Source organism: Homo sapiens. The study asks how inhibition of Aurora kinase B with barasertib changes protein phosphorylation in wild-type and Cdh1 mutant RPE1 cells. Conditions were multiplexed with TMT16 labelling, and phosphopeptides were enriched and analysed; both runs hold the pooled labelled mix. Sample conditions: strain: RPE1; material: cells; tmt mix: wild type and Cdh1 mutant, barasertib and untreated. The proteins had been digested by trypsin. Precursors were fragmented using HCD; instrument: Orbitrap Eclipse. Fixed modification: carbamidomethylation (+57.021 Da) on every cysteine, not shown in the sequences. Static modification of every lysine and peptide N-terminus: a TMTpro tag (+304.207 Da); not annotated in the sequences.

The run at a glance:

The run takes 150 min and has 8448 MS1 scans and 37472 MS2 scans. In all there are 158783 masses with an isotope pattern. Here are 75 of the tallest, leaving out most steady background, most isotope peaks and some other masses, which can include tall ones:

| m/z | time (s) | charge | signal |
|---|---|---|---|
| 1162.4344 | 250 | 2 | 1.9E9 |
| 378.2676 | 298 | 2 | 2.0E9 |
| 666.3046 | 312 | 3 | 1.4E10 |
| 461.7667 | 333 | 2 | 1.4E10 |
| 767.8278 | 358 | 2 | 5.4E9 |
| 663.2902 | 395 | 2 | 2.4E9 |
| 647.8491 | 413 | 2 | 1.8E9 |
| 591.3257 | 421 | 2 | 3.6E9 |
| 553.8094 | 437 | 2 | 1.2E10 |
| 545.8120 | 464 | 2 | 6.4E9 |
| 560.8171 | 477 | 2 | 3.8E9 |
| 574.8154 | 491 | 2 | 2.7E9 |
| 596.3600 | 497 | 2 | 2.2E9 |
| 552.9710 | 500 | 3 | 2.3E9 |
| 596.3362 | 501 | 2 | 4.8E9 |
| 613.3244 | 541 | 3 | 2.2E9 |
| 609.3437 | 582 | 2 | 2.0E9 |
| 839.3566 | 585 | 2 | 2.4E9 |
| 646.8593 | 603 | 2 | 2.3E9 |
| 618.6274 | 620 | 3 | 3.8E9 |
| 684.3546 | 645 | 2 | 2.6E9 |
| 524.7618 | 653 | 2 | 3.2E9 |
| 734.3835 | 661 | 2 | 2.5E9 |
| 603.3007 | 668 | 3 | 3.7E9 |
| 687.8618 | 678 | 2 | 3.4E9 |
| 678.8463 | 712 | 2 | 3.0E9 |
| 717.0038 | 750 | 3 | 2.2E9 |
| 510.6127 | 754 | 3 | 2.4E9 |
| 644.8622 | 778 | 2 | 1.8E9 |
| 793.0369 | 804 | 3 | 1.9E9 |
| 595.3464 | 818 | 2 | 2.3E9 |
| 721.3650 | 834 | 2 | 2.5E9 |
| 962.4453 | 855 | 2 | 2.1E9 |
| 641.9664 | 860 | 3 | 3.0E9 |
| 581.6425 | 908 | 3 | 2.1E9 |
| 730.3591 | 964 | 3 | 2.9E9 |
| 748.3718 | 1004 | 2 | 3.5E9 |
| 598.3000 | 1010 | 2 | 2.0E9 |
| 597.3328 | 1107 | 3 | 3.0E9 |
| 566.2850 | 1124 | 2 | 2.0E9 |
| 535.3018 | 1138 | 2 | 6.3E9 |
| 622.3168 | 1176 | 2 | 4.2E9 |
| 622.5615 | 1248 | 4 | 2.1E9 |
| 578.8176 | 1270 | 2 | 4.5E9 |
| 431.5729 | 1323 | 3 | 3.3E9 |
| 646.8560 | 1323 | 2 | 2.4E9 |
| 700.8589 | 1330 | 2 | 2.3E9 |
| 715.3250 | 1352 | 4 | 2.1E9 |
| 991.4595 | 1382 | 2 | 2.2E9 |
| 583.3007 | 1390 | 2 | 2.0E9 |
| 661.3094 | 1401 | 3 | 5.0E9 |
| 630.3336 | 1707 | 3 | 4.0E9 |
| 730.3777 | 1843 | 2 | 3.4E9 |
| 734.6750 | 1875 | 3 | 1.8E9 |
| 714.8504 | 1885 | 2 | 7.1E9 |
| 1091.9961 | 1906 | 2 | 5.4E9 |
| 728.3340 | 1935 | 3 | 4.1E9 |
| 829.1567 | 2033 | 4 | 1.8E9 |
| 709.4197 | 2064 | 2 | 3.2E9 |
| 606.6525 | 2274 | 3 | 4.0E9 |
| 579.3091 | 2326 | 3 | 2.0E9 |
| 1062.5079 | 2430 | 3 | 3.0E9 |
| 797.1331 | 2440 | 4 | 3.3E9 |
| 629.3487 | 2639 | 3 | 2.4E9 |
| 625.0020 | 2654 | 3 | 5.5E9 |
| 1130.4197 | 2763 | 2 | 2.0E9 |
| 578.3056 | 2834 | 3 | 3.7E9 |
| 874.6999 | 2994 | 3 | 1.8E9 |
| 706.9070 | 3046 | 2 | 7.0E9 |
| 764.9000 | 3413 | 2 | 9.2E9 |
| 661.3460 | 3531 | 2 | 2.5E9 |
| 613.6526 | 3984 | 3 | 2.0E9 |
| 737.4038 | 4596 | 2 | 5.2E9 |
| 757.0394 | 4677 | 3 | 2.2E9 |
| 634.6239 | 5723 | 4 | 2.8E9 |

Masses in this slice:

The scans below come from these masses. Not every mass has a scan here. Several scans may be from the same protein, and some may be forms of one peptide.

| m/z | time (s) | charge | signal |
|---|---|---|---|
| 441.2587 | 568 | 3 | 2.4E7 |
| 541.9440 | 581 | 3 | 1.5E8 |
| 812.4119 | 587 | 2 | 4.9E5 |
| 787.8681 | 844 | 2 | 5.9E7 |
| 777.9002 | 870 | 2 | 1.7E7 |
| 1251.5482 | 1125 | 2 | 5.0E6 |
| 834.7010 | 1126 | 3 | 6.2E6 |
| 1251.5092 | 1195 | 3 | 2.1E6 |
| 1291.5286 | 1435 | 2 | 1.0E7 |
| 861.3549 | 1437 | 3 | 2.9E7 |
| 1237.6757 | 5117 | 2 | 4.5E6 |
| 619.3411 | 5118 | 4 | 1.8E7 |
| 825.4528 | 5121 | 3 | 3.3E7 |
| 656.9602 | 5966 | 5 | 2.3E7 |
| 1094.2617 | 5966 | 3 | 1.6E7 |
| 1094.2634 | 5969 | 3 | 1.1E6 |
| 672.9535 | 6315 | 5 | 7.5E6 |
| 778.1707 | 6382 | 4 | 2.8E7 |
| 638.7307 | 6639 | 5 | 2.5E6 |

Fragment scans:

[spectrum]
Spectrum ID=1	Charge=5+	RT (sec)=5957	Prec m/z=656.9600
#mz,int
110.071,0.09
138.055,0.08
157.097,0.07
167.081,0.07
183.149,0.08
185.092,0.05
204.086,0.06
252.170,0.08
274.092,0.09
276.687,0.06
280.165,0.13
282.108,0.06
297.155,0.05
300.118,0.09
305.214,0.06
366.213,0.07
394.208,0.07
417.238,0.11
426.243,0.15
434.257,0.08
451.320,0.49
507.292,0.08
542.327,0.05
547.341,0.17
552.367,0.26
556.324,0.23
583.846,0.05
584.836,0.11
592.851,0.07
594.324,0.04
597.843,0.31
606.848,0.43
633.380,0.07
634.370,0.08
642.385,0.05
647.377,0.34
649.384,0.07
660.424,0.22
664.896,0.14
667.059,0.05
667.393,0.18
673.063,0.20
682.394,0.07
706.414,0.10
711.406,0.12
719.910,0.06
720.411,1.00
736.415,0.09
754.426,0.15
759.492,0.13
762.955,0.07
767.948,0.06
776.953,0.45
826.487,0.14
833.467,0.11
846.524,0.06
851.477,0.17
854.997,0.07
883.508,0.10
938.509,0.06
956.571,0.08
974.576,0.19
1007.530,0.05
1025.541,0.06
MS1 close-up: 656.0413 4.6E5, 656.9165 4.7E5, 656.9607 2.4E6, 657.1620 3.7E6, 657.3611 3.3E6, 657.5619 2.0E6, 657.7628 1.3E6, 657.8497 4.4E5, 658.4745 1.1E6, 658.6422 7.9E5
Top candidate: ELLVSQHTVQLVGGLS[Phospho]PLSSPSDTK (probable)
Labelled peaks: b10^2+ = 720.411, y1 = 451.320, b11^2+ = 776.953, b8^2+ = 606.848, b9-18^2+ = 647.377, b8-18^2+ = 597.843, y2 = 552.367, b7^2+ = 556.324, b3 = 660.424, b6 = 974.576, y3 = 667.393, y5 = 851.477, b2 = 547.341, y5^2+ = 426.243, y4 = 754.426, b12^2+ = 826.487, b4 = 759.492, b10-18^2+ = 711.406, y5-18 = 833.467, y5-18^2+ = 417.238, b14^2+ = 883.508, Imm-H = 110.071, int PSD = 300.118, y4-18 = 736.415, b1 = 434.257, b6-18 = 956.571, b13^2+ = 854.997, int SP-18 = 167.081, int VG = 157.097, y3-18 = 649.384, b11-18^2+ = 767.948, y7 = 1025.541, y6 = 938.509, b5 = 846.524, intact tag = 305.214, int PSD-18 = 282.108, y2^2+ = 276.687, int SP = 185.092, y7-18 = 1007.530

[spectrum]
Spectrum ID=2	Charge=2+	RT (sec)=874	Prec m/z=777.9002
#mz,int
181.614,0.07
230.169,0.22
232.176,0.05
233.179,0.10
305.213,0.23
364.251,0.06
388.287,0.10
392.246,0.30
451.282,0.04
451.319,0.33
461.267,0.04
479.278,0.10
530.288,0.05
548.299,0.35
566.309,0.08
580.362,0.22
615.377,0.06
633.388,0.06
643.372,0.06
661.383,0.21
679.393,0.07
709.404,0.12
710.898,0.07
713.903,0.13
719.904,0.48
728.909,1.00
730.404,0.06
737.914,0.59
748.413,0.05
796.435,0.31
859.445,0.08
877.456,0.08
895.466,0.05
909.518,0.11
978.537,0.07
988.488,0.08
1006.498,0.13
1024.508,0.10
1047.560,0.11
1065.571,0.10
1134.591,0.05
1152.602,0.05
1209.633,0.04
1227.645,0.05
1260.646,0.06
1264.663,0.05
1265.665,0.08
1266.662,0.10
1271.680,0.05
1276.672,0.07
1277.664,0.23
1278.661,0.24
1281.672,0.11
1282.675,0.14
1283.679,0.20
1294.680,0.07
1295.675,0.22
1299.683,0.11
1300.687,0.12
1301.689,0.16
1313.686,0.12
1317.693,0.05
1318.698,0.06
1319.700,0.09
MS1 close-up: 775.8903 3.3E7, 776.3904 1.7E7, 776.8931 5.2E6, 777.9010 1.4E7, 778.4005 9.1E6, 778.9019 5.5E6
Top candidate: SSS[Phospho]ISEEK (likely); or SSSIS[Phospho]EEK (unlikely)
Labelled peaks (best match): p-98^2+ = 728.909, b3-98 = 548.299, y1 = 451.319, y4 = 796.435, b1 = 392.246, intact tag = 305.213, y2 = 580.362, b4-98 = 661.383, b7-98 = 1006.498, y3 = 709.404, y5 = 909.518, b2 = 479.278, y7-98 = 1065.571, b6-98 = 877.456, y6-98 = 978.537, a1 = 364.251, b5-98 = 748.413, b2-18 = 461.267, a2 = 451.282

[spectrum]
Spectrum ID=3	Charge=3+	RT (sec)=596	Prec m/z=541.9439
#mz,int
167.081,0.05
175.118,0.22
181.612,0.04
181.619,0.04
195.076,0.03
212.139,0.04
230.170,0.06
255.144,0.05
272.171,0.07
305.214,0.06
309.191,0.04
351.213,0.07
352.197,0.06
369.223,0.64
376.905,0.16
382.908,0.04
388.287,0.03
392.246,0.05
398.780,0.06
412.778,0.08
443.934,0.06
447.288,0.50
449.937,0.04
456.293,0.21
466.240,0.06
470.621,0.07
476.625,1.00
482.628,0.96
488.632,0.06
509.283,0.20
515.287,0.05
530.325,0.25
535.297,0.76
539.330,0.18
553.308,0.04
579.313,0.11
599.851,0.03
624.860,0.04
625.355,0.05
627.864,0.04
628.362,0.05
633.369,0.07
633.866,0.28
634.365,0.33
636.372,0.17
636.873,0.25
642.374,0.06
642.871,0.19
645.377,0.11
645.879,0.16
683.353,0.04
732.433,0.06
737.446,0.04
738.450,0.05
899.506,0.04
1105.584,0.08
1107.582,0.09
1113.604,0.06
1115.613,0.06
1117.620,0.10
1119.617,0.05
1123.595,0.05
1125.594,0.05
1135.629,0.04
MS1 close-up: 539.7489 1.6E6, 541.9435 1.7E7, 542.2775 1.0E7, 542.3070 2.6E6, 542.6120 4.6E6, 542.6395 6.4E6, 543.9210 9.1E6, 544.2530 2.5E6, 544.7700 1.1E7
Top candidate: SKS[Phospho]PS[Phospho]PPR (confident)
Labelled peaks: y5-98 = 535.297, y3 = 369.223, b3-98^2+ = 447.288, y1 = 175.118, p-98^3+ = 509.283, b5-98^2+ = 579.313, b2^2+ = 412.778, y2 = 272.171, y3-18 = 351.213, y3-17 = 352.197, intact tag = 305.214, b1 = 392.246, y2-17 = 255.144

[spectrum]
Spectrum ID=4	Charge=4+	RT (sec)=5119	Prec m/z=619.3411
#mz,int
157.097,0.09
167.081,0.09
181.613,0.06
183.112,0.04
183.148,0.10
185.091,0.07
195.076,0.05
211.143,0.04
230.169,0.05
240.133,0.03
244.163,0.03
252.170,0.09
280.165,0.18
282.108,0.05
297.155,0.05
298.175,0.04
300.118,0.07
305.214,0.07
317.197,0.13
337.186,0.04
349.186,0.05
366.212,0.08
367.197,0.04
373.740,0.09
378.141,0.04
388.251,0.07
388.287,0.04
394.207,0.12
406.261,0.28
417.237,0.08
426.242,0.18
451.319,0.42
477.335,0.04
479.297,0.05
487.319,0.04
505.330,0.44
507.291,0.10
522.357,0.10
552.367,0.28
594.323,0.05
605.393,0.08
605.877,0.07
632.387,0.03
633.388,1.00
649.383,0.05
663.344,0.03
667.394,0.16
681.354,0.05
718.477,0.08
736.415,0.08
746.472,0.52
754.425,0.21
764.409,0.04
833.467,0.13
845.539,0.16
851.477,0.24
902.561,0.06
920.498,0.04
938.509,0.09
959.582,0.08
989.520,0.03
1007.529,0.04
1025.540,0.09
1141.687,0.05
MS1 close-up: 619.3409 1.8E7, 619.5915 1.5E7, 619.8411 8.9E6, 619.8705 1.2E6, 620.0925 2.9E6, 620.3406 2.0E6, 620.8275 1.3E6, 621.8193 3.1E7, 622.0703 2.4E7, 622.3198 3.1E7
Compared with scan 1, the neutral mass is about 806.43 Da lighter. Recurring here: scan 1's y1, y2, y3, y4, y5, y5^2+, y6 and y7.
Top candidate: TVQLVGGLS[Phospho]PLSSPSDTK (confident)
Labelled peaks: b3 = 633.388, b4 = 746.472, b2 = 505.330, y1 = 451.319, b1 = 406.261, y2 = 552.367, y5 = 851.477, y4 = 754.425, y5^2+ = 426.242, int PLS-18 = 280.165, y3 = 667.394, b5 = 845.539, y5-18 = 833.467, int PL-28 = 183.148, y7 = 1025.540, y6 = 938.509, int VG = 157.097, int SP-18 = 167.081, y5-18^2+ = 417.237, y4-18 = 736.415, b7 = 959.582, a3 = 605.393, a4 = 718.477, int SP = 185.091, int PSD = 300.118, intact tag = 305.214, b6 = 902.561, y3-18 = 649.383, b9-98 = 1141.687, int PSD-18 = 282.108, int LS[Phospho]P = 378.141, b2-18 = 487.319, y6-18 = 920.498, int PL = 211.143, a2 = 477.335, int PLS = 298.175, y7-18 = 1007.529

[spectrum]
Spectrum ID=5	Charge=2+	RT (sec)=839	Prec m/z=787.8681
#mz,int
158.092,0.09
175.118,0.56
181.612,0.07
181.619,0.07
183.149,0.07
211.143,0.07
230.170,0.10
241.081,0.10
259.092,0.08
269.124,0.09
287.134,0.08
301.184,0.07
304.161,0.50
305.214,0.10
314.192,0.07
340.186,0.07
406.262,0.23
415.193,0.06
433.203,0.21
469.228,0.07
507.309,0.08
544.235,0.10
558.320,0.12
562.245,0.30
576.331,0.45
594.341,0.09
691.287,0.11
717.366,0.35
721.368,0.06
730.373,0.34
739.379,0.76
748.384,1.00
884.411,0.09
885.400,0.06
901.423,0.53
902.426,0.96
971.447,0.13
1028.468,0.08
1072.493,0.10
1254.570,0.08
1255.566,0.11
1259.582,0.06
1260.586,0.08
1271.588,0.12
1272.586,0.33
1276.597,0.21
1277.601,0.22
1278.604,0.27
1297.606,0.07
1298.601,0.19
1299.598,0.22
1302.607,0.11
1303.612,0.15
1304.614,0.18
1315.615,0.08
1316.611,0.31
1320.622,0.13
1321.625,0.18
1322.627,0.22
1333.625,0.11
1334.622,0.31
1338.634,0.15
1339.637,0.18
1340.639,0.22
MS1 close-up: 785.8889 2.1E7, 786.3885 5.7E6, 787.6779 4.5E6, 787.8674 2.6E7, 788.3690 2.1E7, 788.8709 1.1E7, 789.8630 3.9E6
Top candidate: TTS[Phospho]PLEEEER (confident)
Labelled peaks: y1 = 175.118, y7 = 901.423, y2 = 304.161, b3-98 = 576.331, y4 = 562.245, b1 = 406.262, y3 = 433.203, y5 = 691.287, intact tag = 305.214, y4-18 = 544.235, y1-17 = 158.092, y2-17 = 287.134, b2 = 507.309, int PLE = 340.186, int PLEE = 469.228, y3-18 = 415.193

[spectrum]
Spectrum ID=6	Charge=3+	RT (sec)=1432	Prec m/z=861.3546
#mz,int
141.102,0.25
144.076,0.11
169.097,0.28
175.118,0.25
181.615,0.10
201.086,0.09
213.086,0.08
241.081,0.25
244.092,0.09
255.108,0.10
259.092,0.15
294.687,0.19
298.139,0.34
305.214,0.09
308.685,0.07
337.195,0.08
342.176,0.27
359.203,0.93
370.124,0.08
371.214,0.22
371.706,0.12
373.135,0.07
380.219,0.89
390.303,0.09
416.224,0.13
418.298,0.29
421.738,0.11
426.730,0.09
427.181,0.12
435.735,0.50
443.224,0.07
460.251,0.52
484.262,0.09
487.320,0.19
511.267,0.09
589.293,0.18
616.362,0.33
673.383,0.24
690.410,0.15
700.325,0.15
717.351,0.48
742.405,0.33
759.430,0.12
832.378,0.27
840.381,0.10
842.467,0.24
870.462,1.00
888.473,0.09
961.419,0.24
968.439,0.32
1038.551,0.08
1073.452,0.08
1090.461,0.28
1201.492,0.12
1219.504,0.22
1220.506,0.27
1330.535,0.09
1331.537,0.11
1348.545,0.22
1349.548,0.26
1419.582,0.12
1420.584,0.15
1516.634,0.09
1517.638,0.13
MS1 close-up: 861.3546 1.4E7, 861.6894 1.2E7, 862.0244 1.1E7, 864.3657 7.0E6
Top candidate: LS[Phospho]EGS[Phospho]QPAEEEEDQETPSR (confident)
Labelled peaks: y3 = 359.203, y4 = 460.251, y6 = 717.351, int PAE = 298.139, b3-98 = 616.362, b6-98 = 968.439, b1 = 418.298, int PA = 169.097, y9 = 1090.461, y7 = 832.378, y3-17 = 342.176, y10 M+1 = 1220.506, y11 M+1 = 1349.548, int EE-18 = 241.081, y1 = 175.118, int PA-28 = 141.102, y8 = 961.419, b4-98 = 673.383, y10 = 1219.504, y11 = 1348.545, b2-98 = 487.320, y5 = 589.293, y6-17 = 700.325, int EE = 259.092, y12 M+1 = 1420.584, y13 M+1 = 1517.638, int PAEE = 427.181, y10-18 = 1201.492, y12 = 1419.582, y11-18 M+1 = 1331.537, b5-98 = 840.381, int DQ = 244.092, y11-18 = 1330.535, a1 = 390.303, intact tag = 305.214, int AE = 201.086, y13 = 1516.634, y4-17 = 443.224, int EDQ = 373.135

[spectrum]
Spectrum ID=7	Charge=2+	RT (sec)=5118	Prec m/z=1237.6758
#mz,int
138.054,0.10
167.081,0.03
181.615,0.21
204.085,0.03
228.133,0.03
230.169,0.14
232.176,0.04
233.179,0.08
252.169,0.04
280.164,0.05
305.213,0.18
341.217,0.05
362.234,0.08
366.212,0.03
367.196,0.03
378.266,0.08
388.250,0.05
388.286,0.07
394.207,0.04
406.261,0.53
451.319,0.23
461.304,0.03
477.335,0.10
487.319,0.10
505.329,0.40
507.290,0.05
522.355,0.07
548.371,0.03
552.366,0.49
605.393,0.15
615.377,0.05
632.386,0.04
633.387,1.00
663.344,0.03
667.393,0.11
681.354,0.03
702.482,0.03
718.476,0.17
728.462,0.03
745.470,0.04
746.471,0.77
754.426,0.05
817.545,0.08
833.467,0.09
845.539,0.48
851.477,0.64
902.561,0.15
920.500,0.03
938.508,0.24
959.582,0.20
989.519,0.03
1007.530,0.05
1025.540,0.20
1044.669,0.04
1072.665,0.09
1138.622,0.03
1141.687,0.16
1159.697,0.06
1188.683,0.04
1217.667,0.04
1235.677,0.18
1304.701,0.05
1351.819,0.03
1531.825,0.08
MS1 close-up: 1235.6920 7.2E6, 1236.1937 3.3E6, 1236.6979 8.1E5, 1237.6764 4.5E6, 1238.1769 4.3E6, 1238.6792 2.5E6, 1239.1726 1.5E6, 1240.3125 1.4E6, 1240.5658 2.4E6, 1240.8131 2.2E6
The same neutral mass as scan 4, in a different charge state and at about the same time. Shared peaks include that scan's b7, y1, y2, y3, y4, y5, y6 and y7.
Top candidate: TVQLVGGLS[Phospho]PLSSPSDTK (confident)
Labelled peaks: b3 = 633.387, b4 = 746.471, y5 = 851.477, b1 = 406.261, y2 = 552.366, b5 = 845.539, b2 = 505.329, y6 = 938.508, y1 = 451.319, b7 = 959.582, y7 = 1025.540, y9 = 1235.677, intact tag = 305.213, a4 = 718.476, b9-98 = 1141.687, b6 = 902.561, a3 = 605.393, y3 = 667.393, b2-18 = 487.319, a2 = 477.335, y5-18 = 833.467, b8 = 1072.665, a1 = 378.266, y13-98 = 1531.825, a5 = 817.545, y7-18 = 1007.530, y10-98 = 1304.701, y4 = 754.426, b3-18 = 615.377, int VQL = 341.217, p-98^2+ = 1188.683, y9-18 = 1217.667, a8 = 1044.669, int VQ = 228.133, b11-98 = 1351.819, b4-18 = 728.462, y8 = 1138.622, y6-18 = 920.500

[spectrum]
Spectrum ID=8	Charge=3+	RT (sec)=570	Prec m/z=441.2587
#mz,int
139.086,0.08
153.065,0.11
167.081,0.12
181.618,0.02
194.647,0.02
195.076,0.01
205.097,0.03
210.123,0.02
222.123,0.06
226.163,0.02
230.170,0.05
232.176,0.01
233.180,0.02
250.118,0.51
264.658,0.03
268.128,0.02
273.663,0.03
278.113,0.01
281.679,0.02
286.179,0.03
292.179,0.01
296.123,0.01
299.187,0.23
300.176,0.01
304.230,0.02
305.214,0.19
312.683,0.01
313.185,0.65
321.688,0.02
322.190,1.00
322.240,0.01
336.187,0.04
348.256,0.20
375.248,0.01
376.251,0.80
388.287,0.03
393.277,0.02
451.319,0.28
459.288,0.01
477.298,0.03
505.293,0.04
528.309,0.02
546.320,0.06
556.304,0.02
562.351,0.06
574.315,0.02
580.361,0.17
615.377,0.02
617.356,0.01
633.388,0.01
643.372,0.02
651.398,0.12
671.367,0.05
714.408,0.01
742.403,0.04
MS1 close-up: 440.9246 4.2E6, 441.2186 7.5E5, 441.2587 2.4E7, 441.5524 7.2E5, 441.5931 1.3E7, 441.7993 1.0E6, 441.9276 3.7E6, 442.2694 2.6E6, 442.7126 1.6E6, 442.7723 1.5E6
Top candidate: AES[Dehydrated]PAEK (probable)
Labelled peaks: b1 = 376.251, y1 = 451.319, a1 = 348.256, intact tag = 305.214, y2 = 580.361, y3 = 651.398, a3 = 546.320, y2-18 = 562.351, b4 = 671.367, b2 = 505.293, b5 = 742.403, a2 = 477.298, b3 = 574.315, y1^2+ = 226.163, a4 = 643.372, y2-18^2+ = 281.679, b3-18 = 556.304, a5 = 714.408, int ES[Dehydrated]P-18 = 278.113, y3-18 = 633.388, int ES[Dehydrated]P = 296.123

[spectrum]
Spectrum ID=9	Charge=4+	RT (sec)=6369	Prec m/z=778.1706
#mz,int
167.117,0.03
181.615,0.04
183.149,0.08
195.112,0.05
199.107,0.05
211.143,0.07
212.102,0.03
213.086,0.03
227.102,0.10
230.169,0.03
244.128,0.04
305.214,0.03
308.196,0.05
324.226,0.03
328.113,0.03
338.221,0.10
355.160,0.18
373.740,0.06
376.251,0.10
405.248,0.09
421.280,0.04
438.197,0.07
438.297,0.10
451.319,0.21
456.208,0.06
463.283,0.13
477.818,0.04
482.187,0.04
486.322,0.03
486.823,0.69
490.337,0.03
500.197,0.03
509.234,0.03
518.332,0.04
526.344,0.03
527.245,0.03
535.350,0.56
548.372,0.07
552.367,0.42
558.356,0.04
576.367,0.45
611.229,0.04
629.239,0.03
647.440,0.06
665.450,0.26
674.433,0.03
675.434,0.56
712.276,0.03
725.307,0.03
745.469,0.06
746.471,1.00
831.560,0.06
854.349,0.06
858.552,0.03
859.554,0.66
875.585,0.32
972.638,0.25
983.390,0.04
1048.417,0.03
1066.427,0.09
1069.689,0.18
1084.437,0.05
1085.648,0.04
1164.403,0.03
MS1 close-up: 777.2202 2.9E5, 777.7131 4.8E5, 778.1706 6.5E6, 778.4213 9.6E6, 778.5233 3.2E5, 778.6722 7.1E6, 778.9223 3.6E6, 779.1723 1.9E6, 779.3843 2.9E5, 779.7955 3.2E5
Top candidate: ASLVALPEQTAS[Phospho]EEETPPPLLTK (unlikely); or ASLVALPEQTASEEET[Phospho]PPPLLTK (unlikely); or ASLVALPEQT[Phospho]ASEEETPPPLLTK (unlikely)
Labelled peaks (best match): b5 = 746.471, y6^2+ = 486.823, b6 = 859.554, b4 = 675.434, y7^2+ = 535.350, b3 = 576.367, y2 = 552.367, y5 = 875.585, y3 = 665.450, y6 = 972.638, y1 = 451.319, int PEQ = 355.160, y7 = 1069.689, b2 = 463.283, y5^2+ = 438.297, int PE = 227.102, b1 = 376.251, int PPPL = 405.248, int LP-28 = 183.149, int LP = 211.143, a3 = 548.372, a6 = 831.560, y3-18 = 647.440, int PEQT = 456.208, int PPL = 308.196, int PP = 195.112, int TP = 199.107, int PPLL = 421.280, int PPPLL = 518.332, b8 = 1085.648, b3-18 = 558.356, y6-18^2+ = 477.818, int PP-28 = 167.117, intact tag = 305.214, int PEQTA = 527.245, y5-17 = 858.552, y7-18^2+ = 526.344, y3-18^2+ = 324.226

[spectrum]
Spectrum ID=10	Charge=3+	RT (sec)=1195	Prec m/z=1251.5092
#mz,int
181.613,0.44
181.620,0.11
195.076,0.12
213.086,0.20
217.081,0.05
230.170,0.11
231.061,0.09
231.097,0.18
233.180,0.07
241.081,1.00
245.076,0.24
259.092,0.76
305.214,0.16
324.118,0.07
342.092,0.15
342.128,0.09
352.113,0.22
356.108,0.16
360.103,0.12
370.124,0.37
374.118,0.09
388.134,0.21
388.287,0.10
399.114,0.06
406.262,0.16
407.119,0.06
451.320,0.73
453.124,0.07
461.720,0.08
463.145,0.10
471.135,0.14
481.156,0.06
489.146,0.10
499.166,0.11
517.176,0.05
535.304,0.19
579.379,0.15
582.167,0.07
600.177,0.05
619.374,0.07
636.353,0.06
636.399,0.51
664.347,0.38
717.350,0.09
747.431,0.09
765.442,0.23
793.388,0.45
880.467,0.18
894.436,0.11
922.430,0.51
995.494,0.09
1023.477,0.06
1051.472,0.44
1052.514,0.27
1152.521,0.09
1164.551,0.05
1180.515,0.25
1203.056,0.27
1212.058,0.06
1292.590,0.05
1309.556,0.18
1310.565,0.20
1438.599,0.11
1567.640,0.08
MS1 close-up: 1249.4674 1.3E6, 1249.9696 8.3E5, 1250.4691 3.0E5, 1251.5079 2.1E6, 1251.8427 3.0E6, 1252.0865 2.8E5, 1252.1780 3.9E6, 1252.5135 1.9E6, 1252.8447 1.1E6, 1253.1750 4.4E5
Top candidate: TEEEEEEEEEEEEDDEEEEGDDEGQK (confident)
Labelled peaks: int EE-18 = 241.081, int EE = 259.092, y1 = 451.320, b5 = 922.430, y3 = 636.399, b4 = 793.388, b6 = 1051.472, b3 = 664.347, int EEE-18 = 370.124, y7 = 1052.514, b7 = 1180.515, int ED = 245.076, y4 = 765.442, int EEE = 388.134, b8 M+1 = 1310.565, b2 = 535.304, b8 = 1309.556, y5 = 880.467, int EE-28 = 231.097, intact tag = 305.214, b1 = 406.262, int EED-18 = 356.108, y2 = 579.379, int EDD-18 = 342.092, int EDD = 360.103, a5 = 894.436, b9 = 1438.599, int EEDD = 489.146, y6 = 995.494, int EED = 374.118, int DD = 231.061, a7 = 1152.521, y4-18 = 747.431, b10 = 1567.640, y3-17 = 619.374, a6 = 1023.477, a3 = 636.353, int ED-28 = 217.081, int EEEE = 517.176, y9-18 = 1292.590

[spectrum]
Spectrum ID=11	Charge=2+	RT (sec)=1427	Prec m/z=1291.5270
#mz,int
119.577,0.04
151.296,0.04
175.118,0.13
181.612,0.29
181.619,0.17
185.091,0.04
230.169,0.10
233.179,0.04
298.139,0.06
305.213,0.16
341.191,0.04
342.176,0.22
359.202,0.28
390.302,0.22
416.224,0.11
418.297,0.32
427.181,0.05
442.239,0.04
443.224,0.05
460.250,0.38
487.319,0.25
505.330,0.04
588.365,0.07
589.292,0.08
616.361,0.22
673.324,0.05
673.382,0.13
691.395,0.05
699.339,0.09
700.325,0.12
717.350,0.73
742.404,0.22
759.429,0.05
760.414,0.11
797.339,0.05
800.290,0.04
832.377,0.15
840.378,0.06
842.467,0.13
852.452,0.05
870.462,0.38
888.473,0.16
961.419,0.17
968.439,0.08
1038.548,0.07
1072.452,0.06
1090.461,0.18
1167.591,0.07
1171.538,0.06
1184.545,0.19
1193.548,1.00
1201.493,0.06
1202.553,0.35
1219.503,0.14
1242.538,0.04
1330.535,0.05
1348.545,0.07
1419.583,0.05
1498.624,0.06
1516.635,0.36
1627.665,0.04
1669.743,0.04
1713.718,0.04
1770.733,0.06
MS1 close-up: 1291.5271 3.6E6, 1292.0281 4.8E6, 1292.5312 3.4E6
Same neutral mass as scan 6, in a different charge state and at about the same time. The peaks in common include scan 6's y6, y7, y8, y9, y10, y11, y12 and y13.
Top candidate: LS[Phospho]EGS[Phospho]QPAEEEEDQETPSR (confident)
Labelled peaks: y6 = 717.350, y4 = 460.250, y13 = 1516.635, b1 = 418.297, y3 = 359.202, b2-98 = 487.319, b3-98 = 616.361, y3-17 = 342.176, a1 = 390.302, y9 = 1090.461, y8 = 961.419, intact tag = 305.213, y7 = 832.377, y10 = 1219.503, y1 = 175.118, b4-98 = 673.382, y6-17 = 700.325, y6-18 = 699.339, y5 = 589.292, b6-98 = 968.439, y11 = 1348.545, y13-18 = 1498.624, y16-98 = 1770.733, b5-98 = 840.378, y9-18 = 1072.452, y10-18 = 1201.493, int PAE = 298.139, int PAEE = 427.181, y11-18 = 1330.535, y12 = 1419.583, y4-17 = 443.224, p-98^2+ = 1242.538, y15-98 = 1713.718, y14-17 = 1627.665, y3-18 = 341.191, y4-18 = 442.239, int PS = 185.091

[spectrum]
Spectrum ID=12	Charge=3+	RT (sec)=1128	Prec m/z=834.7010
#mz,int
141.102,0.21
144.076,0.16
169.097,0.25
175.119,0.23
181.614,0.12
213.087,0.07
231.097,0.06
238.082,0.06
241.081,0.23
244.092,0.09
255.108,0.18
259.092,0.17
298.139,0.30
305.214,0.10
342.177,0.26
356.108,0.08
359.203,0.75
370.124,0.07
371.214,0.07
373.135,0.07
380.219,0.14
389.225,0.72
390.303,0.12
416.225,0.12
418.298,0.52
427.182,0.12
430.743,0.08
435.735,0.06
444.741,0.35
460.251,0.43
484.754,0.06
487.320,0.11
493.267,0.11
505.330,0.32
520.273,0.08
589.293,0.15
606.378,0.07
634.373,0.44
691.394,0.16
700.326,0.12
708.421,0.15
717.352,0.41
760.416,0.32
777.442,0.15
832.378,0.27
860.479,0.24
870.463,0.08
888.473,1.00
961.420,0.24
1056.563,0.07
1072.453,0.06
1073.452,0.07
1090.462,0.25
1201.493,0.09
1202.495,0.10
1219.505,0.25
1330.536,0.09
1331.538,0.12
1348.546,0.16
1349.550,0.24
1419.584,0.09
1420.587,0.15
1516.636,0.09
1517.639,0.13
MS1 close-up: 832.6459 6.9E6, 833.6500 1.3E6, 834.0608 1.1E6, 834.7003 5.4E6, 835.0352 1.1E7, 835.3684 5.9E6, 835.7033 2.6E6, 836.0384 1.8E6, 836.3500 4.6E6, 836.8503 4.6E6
Compared with scan 11, this peptide measures about 79.96 Da lighter. Shared peaks include that scan's y6, y7, y8, y9, y10, y11, y12 and y13.
Top candidate: LSEGS[Phospho]QPAEEEEDQETPSR (confident)
Labelled peaks: b6-98 = 888.473, y3 = 359.203, b1 = 418.298, b3 = 634.373, y4 = 460.251, y6 = 717.352, b5-98 = 760.416, b2 = 505.330, int PAE = 298.139, y7 = 832.378, y3-17 = 342.177, y10 = 1219.505, int PA = 169.097, y9 = 1090.462, y11 M+1 = 1349.550, y8 = 961.420, y1 = 175.119, int EE-18 = 241.081, int PA-28 = 141.102, int EE = 259.092, b4 = 691.394, y11 = 1348.546, y5 = 589.293, y13 M+1 = 1517.639, y6-17 = 700.326, y11-18 M+1 = 1331.538, a1 = 390.303, int PAEE = 427.182, b2-18 = 487.320, y10-18 M+1 = 1202.495, intact tag = 305.214, y11-18 = 1330.536, y10-18 = 1201.493, y12 = 1419.584, y13 = 1516.636, int DQ = 244.092, a3 = 606.378, int EDQ = 373.135, b8-98 = 1056.563, int ET-18 = 213.087, y9-18 M+1 = 1073.452, y9-18 = 1072.453, int ET = 231.097

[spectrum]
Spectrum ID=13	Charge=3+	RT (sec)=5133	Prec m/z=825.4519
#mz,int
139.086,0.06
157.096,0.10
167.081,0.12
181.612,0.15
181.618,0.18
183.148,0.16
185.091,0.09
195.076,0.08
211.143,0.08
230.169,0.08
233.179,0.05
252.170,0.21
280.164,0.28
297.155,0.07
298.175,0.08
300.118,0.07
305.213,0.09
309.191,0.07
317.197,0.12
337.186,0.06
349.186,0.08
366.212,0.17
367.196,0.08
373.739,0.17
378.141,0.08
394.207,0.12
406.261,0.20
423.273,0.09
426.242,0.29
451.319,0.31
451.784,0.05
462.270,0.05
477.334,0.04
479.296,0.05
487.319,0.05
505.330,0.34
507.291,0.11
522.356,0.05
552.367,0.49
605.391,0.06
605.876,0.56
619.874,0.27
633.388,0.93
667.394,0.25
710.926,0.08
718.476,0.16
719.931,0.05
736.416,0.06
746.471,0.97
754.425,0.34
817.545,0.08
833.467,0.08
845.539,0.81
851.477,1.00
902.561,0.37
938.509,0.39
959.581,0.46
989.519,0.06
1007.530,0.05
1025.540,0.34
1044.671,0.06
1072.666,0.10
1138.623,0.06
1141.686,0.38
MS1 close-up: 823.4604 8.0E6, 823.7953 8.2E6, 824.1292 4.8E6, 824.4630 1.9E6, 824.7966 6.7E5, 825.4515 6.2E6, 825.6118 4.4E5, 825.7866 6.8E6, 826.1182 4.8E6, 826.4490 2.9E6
The same neutral mass as scan 4, at another charge and at about the same time. Shared peaks include that scan's y1, y2, y3, y4, y5, y5^2+, y6 and y7.
Top candidate: TVQLVGGLS[Phospho]PLSSPSDTK (confident)
Labelled peaks: y5 = 851.477, b4 = 746.471, b3 = 633.388, b5 = 845.539, y2 = 552.367, b7 = 959.581, y6 = 938.509, b9-98 = 1141.686, b6 = 902.561, b2 = 505.330, y4 = 754.425, y7 = 1025.540, y1 = 451.319, y5^2+ = 426.242, int PLS-18 = 280.164, y3 = 667.394, b1 = 406.261, int PL-28 = 183.148, a4 = 718.476, int SP-18 = 167.081, int VG = 157.096, b8 = 1072.666, int SP = 185.091, intact tag = 305.213, a5 = 817.545, int PL = 211.143, y5-18 = 833.467, int PLS = 298.175, int LS[Phospho]P = 378.141, int PSD = 300.118, a3 = 605.391, a8 = 1044.671, y4-18 = 736.416, y8 = 1138.623, y7-18 = 1007.530, b2-18 = 487.319, a2 = 477.334

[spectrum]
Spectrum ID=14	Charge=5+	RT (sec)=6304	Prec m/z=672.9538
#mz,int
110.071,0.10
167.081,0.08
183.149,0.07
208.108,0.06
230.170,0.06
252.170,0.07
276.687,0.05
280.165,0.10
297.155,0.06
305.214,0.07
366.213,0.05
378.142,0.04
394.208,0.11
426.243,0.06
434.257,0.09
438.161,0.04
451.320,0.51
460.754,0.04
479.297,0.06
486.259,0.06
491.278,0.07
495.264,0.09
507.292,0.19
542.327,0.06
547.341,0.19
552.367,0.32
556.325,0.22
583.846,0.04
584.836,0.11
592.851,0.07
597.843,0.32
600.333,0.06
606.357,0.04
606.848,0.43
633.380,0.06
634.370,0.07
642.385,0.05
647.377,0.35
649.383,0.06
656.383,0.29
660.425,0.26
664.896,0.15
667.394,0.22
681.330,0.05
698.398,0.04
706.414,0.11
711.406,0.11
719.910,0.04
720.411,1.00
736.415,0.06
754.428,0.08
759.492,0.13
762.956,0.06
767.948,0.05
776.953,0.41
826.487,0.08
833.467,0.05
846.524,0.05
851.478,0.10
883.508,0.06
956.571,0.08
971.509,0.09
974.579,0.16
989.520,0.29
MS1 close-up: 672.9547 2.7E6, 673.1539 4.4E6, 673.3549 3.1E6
Against scan 1, the neutral mass is about 79.97 Da heavier. The peaks in common include that scan's b14^2+, y1, y2, y2^2+, y3, y4, y5 and y5^2+.
Top candidate: ELLVSQHTVQLVGGLS[Phospho]PLSS[Phospho]PSDTK (likely); or ELLVSQHTVQLVGGLSPLS[Phospho]S[Phospho]PSDTK (unlikely)
Labelled peaks (best match): b10^2+ = 720.411, y1 = 451.320, b8^2+ = 606.848, b11^2+ = 776.953, b9-18^2+ = 647.377, b8-18^2+ = 597.843, y2 = 552.367, b9^2+ = 656.383, b3 = 660.425, y3 = 667.394, b7^2+ = 556.325, b2 = 547.341, b6 = 974.579, b4 = 759.492, b10-18^2+ = 711.406, Imm-H = 110.071, y5 = 851.478, b1 = 434.257, b12^2+ = 826.487, y4 = 754.428, b6-18 = 956.571, intact tag = 305.214, y3-18 = 649.383, y5^2+ = 426.243, b14^2+ = 883.508, y4-18 = 736.415, y2^2+ = 276.687, b5 = 846.524, b11-18^2+ = 767.948, y5-18 = 833.467, y6-98^2+ = 460.754, int LS[Phospho]P = 378.142

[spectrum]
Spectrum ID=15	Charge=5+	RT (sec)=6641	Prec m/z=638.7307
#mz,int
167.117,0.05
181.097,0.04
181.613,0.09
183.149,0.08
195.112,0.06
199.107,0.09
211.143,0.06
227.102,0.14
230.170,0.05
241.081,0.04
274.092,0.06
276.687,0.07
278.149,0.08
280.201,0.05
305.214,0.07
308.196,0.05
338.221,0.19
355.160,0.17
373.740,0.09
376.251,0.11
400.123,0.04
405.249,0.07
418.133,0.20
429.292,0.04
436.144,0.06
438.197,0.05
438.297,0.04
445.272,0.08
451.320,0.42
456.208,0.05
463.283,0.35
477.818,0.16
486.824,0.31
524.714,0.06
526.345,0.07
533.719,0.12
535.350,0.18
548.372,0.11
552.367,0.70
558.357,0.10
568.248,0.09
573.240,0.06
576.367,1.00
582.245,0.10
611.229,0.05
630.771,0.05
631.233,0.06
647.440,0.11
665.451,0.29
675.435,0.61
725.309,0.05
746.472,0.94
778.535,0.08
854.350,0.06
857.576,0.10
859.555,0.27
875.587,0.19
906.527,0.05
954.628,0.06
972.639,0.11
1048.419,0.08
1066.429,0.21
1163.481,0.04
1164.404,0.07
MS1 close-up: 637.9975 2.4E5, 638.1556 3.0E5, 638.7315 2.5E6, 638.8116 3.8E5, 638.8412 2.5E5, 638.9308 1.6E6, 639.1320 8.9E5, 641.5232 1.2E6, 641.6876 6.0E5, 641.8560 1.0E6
Top candidate: ASLVALPEQTAS[Phospho]EEET[Phospho]PPPLLTK (possible); or ASLVALPEQT[Phospho]ASEEET[Phospho]PPPLLTK (unlikely); or ASLVALPEQT[Phospho]AS[Phospho]EEETPPPLLTK (unlikely)
Labelled peaks (best match): b3 = 576.367, b5 = 746.472, y2 = 552.367, b4 = 675.435, y1 = 451.320, b2 = 463.283, y6^2+ = 486.824, y3 = 665.451, b6 = 859.555, y5 = 875.587, y7^2+ = 535.350, int PEQ = 355.160, y6-18^2+ = 477.818, int PE = 227.102, y3-18 = 647.440, a3 = 548.372, b1 = 376.251, y6 = 972.639, b3-18 = 558.357, y5-18 = 857.576, int PE-28 = 199.107, int LP-28 = 183.149, b2-18 = 445.272, y4 = 778.535, y2^2+ = 276.687, int PPPL = 405.249, intact tag = 305.214, y7-18^2+ = 526.345, y6-18 = 954.628, int PP = 195.112, int LP = 211.143, int PEQT = 456.208, int PPL = 308.196, int PP-28 = 167.117, y5-18^2+ = 429.292, y5^2+ = 438.297

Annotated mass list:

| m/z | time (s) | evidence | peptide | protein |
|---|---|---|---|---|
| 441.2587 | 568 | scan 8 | AES[Dehydrated]PAEK | ACIN1 |
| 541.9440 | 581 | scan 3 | SKS[Phospho]PS[Phospho]PPR | ACIN1 |
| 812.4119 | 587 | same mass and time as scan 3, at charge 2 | SKS[Phospho]PS[Phospho]PPR | ACIN1 |
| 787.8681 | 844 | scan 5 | TTS[Phospho]PLEEEER | ACIN1 |
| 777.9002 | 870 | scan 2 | SSS[Phospho]ISEEK (site uncertain) | ACIN1 |
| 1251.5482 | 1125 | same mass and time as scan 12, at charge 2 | LSEGS[Phospho]QPAEEEEDQETPSR | ACIN1 |
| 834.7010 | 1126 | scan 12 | LSEGS[Phospho]QPAEEEEDQETPSR | ACIN1 |
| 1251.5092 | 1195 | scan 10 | TEEEEEEEEEEEEDDEEEEGDDEGQK | ACIN1 |
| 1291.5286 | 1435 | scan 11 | LS[Phospho]EGS[Phospho]QPAEEEEDQETPSR | ACIN1 |
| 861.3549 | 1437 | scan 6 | LS[Phospho]EGS[Phospho]QPAEEEEDQETPSR | ACIN1 |
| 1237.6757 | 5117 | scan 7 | TVQLVGGLS[Phospho]PLSSPSDTK | ACIN1 |
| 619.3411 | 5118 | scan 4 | TVQLVGGLS[Phospho]PLSSPSDTK | ACIN1 |
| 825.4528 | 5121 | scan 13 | TVQLVGGLS[Phospho]PLSSPSDTK | ACIN1 |
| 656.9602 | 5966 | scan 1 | ELLVSQHTVQLVGGLS[Phospho]PLSSPSDTK | ACIN1 |
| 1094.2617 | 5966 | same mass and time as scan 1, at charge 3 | ELLVSQHTVQLVGGLS[Phospho]PLSSPSDTK | ACIN1 |
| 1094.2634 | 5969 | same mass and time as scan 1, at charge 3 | ELLVSQHTVQLVGGLS[Phospho]PLSSPSDTK | ACIN1 |
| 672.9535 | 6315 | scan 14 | ELLVSQHTVQLVGGLS[Phospho]PLSS[Phospho]PSDTK (site uncertain) | ACIN1 |
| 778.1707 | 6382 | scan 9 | ASLVALPEQTAS[Phospho]EEETPPPLLTK (site uncertain) | ACIN1 |
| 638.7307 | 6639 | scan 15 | ASLVALPEQTAS[Phospho]EEET[Phospho]PPPLLTK (site uncertain) | ACIN1 |

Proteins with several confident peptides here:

- Scans 1, 2, 3, 4, 5, 6, 7, 8, 9, 10, 11, 12, 13, 14 and 15: 9 peptides of Apoptotic chromatin condensation inducer in the nucleus (ACIN1, Q9UKV3). These scans cover residues 206-213, 239-257, 269-294, 363-372, 384-391, 399-421 and 463-494 of its 1341 residues.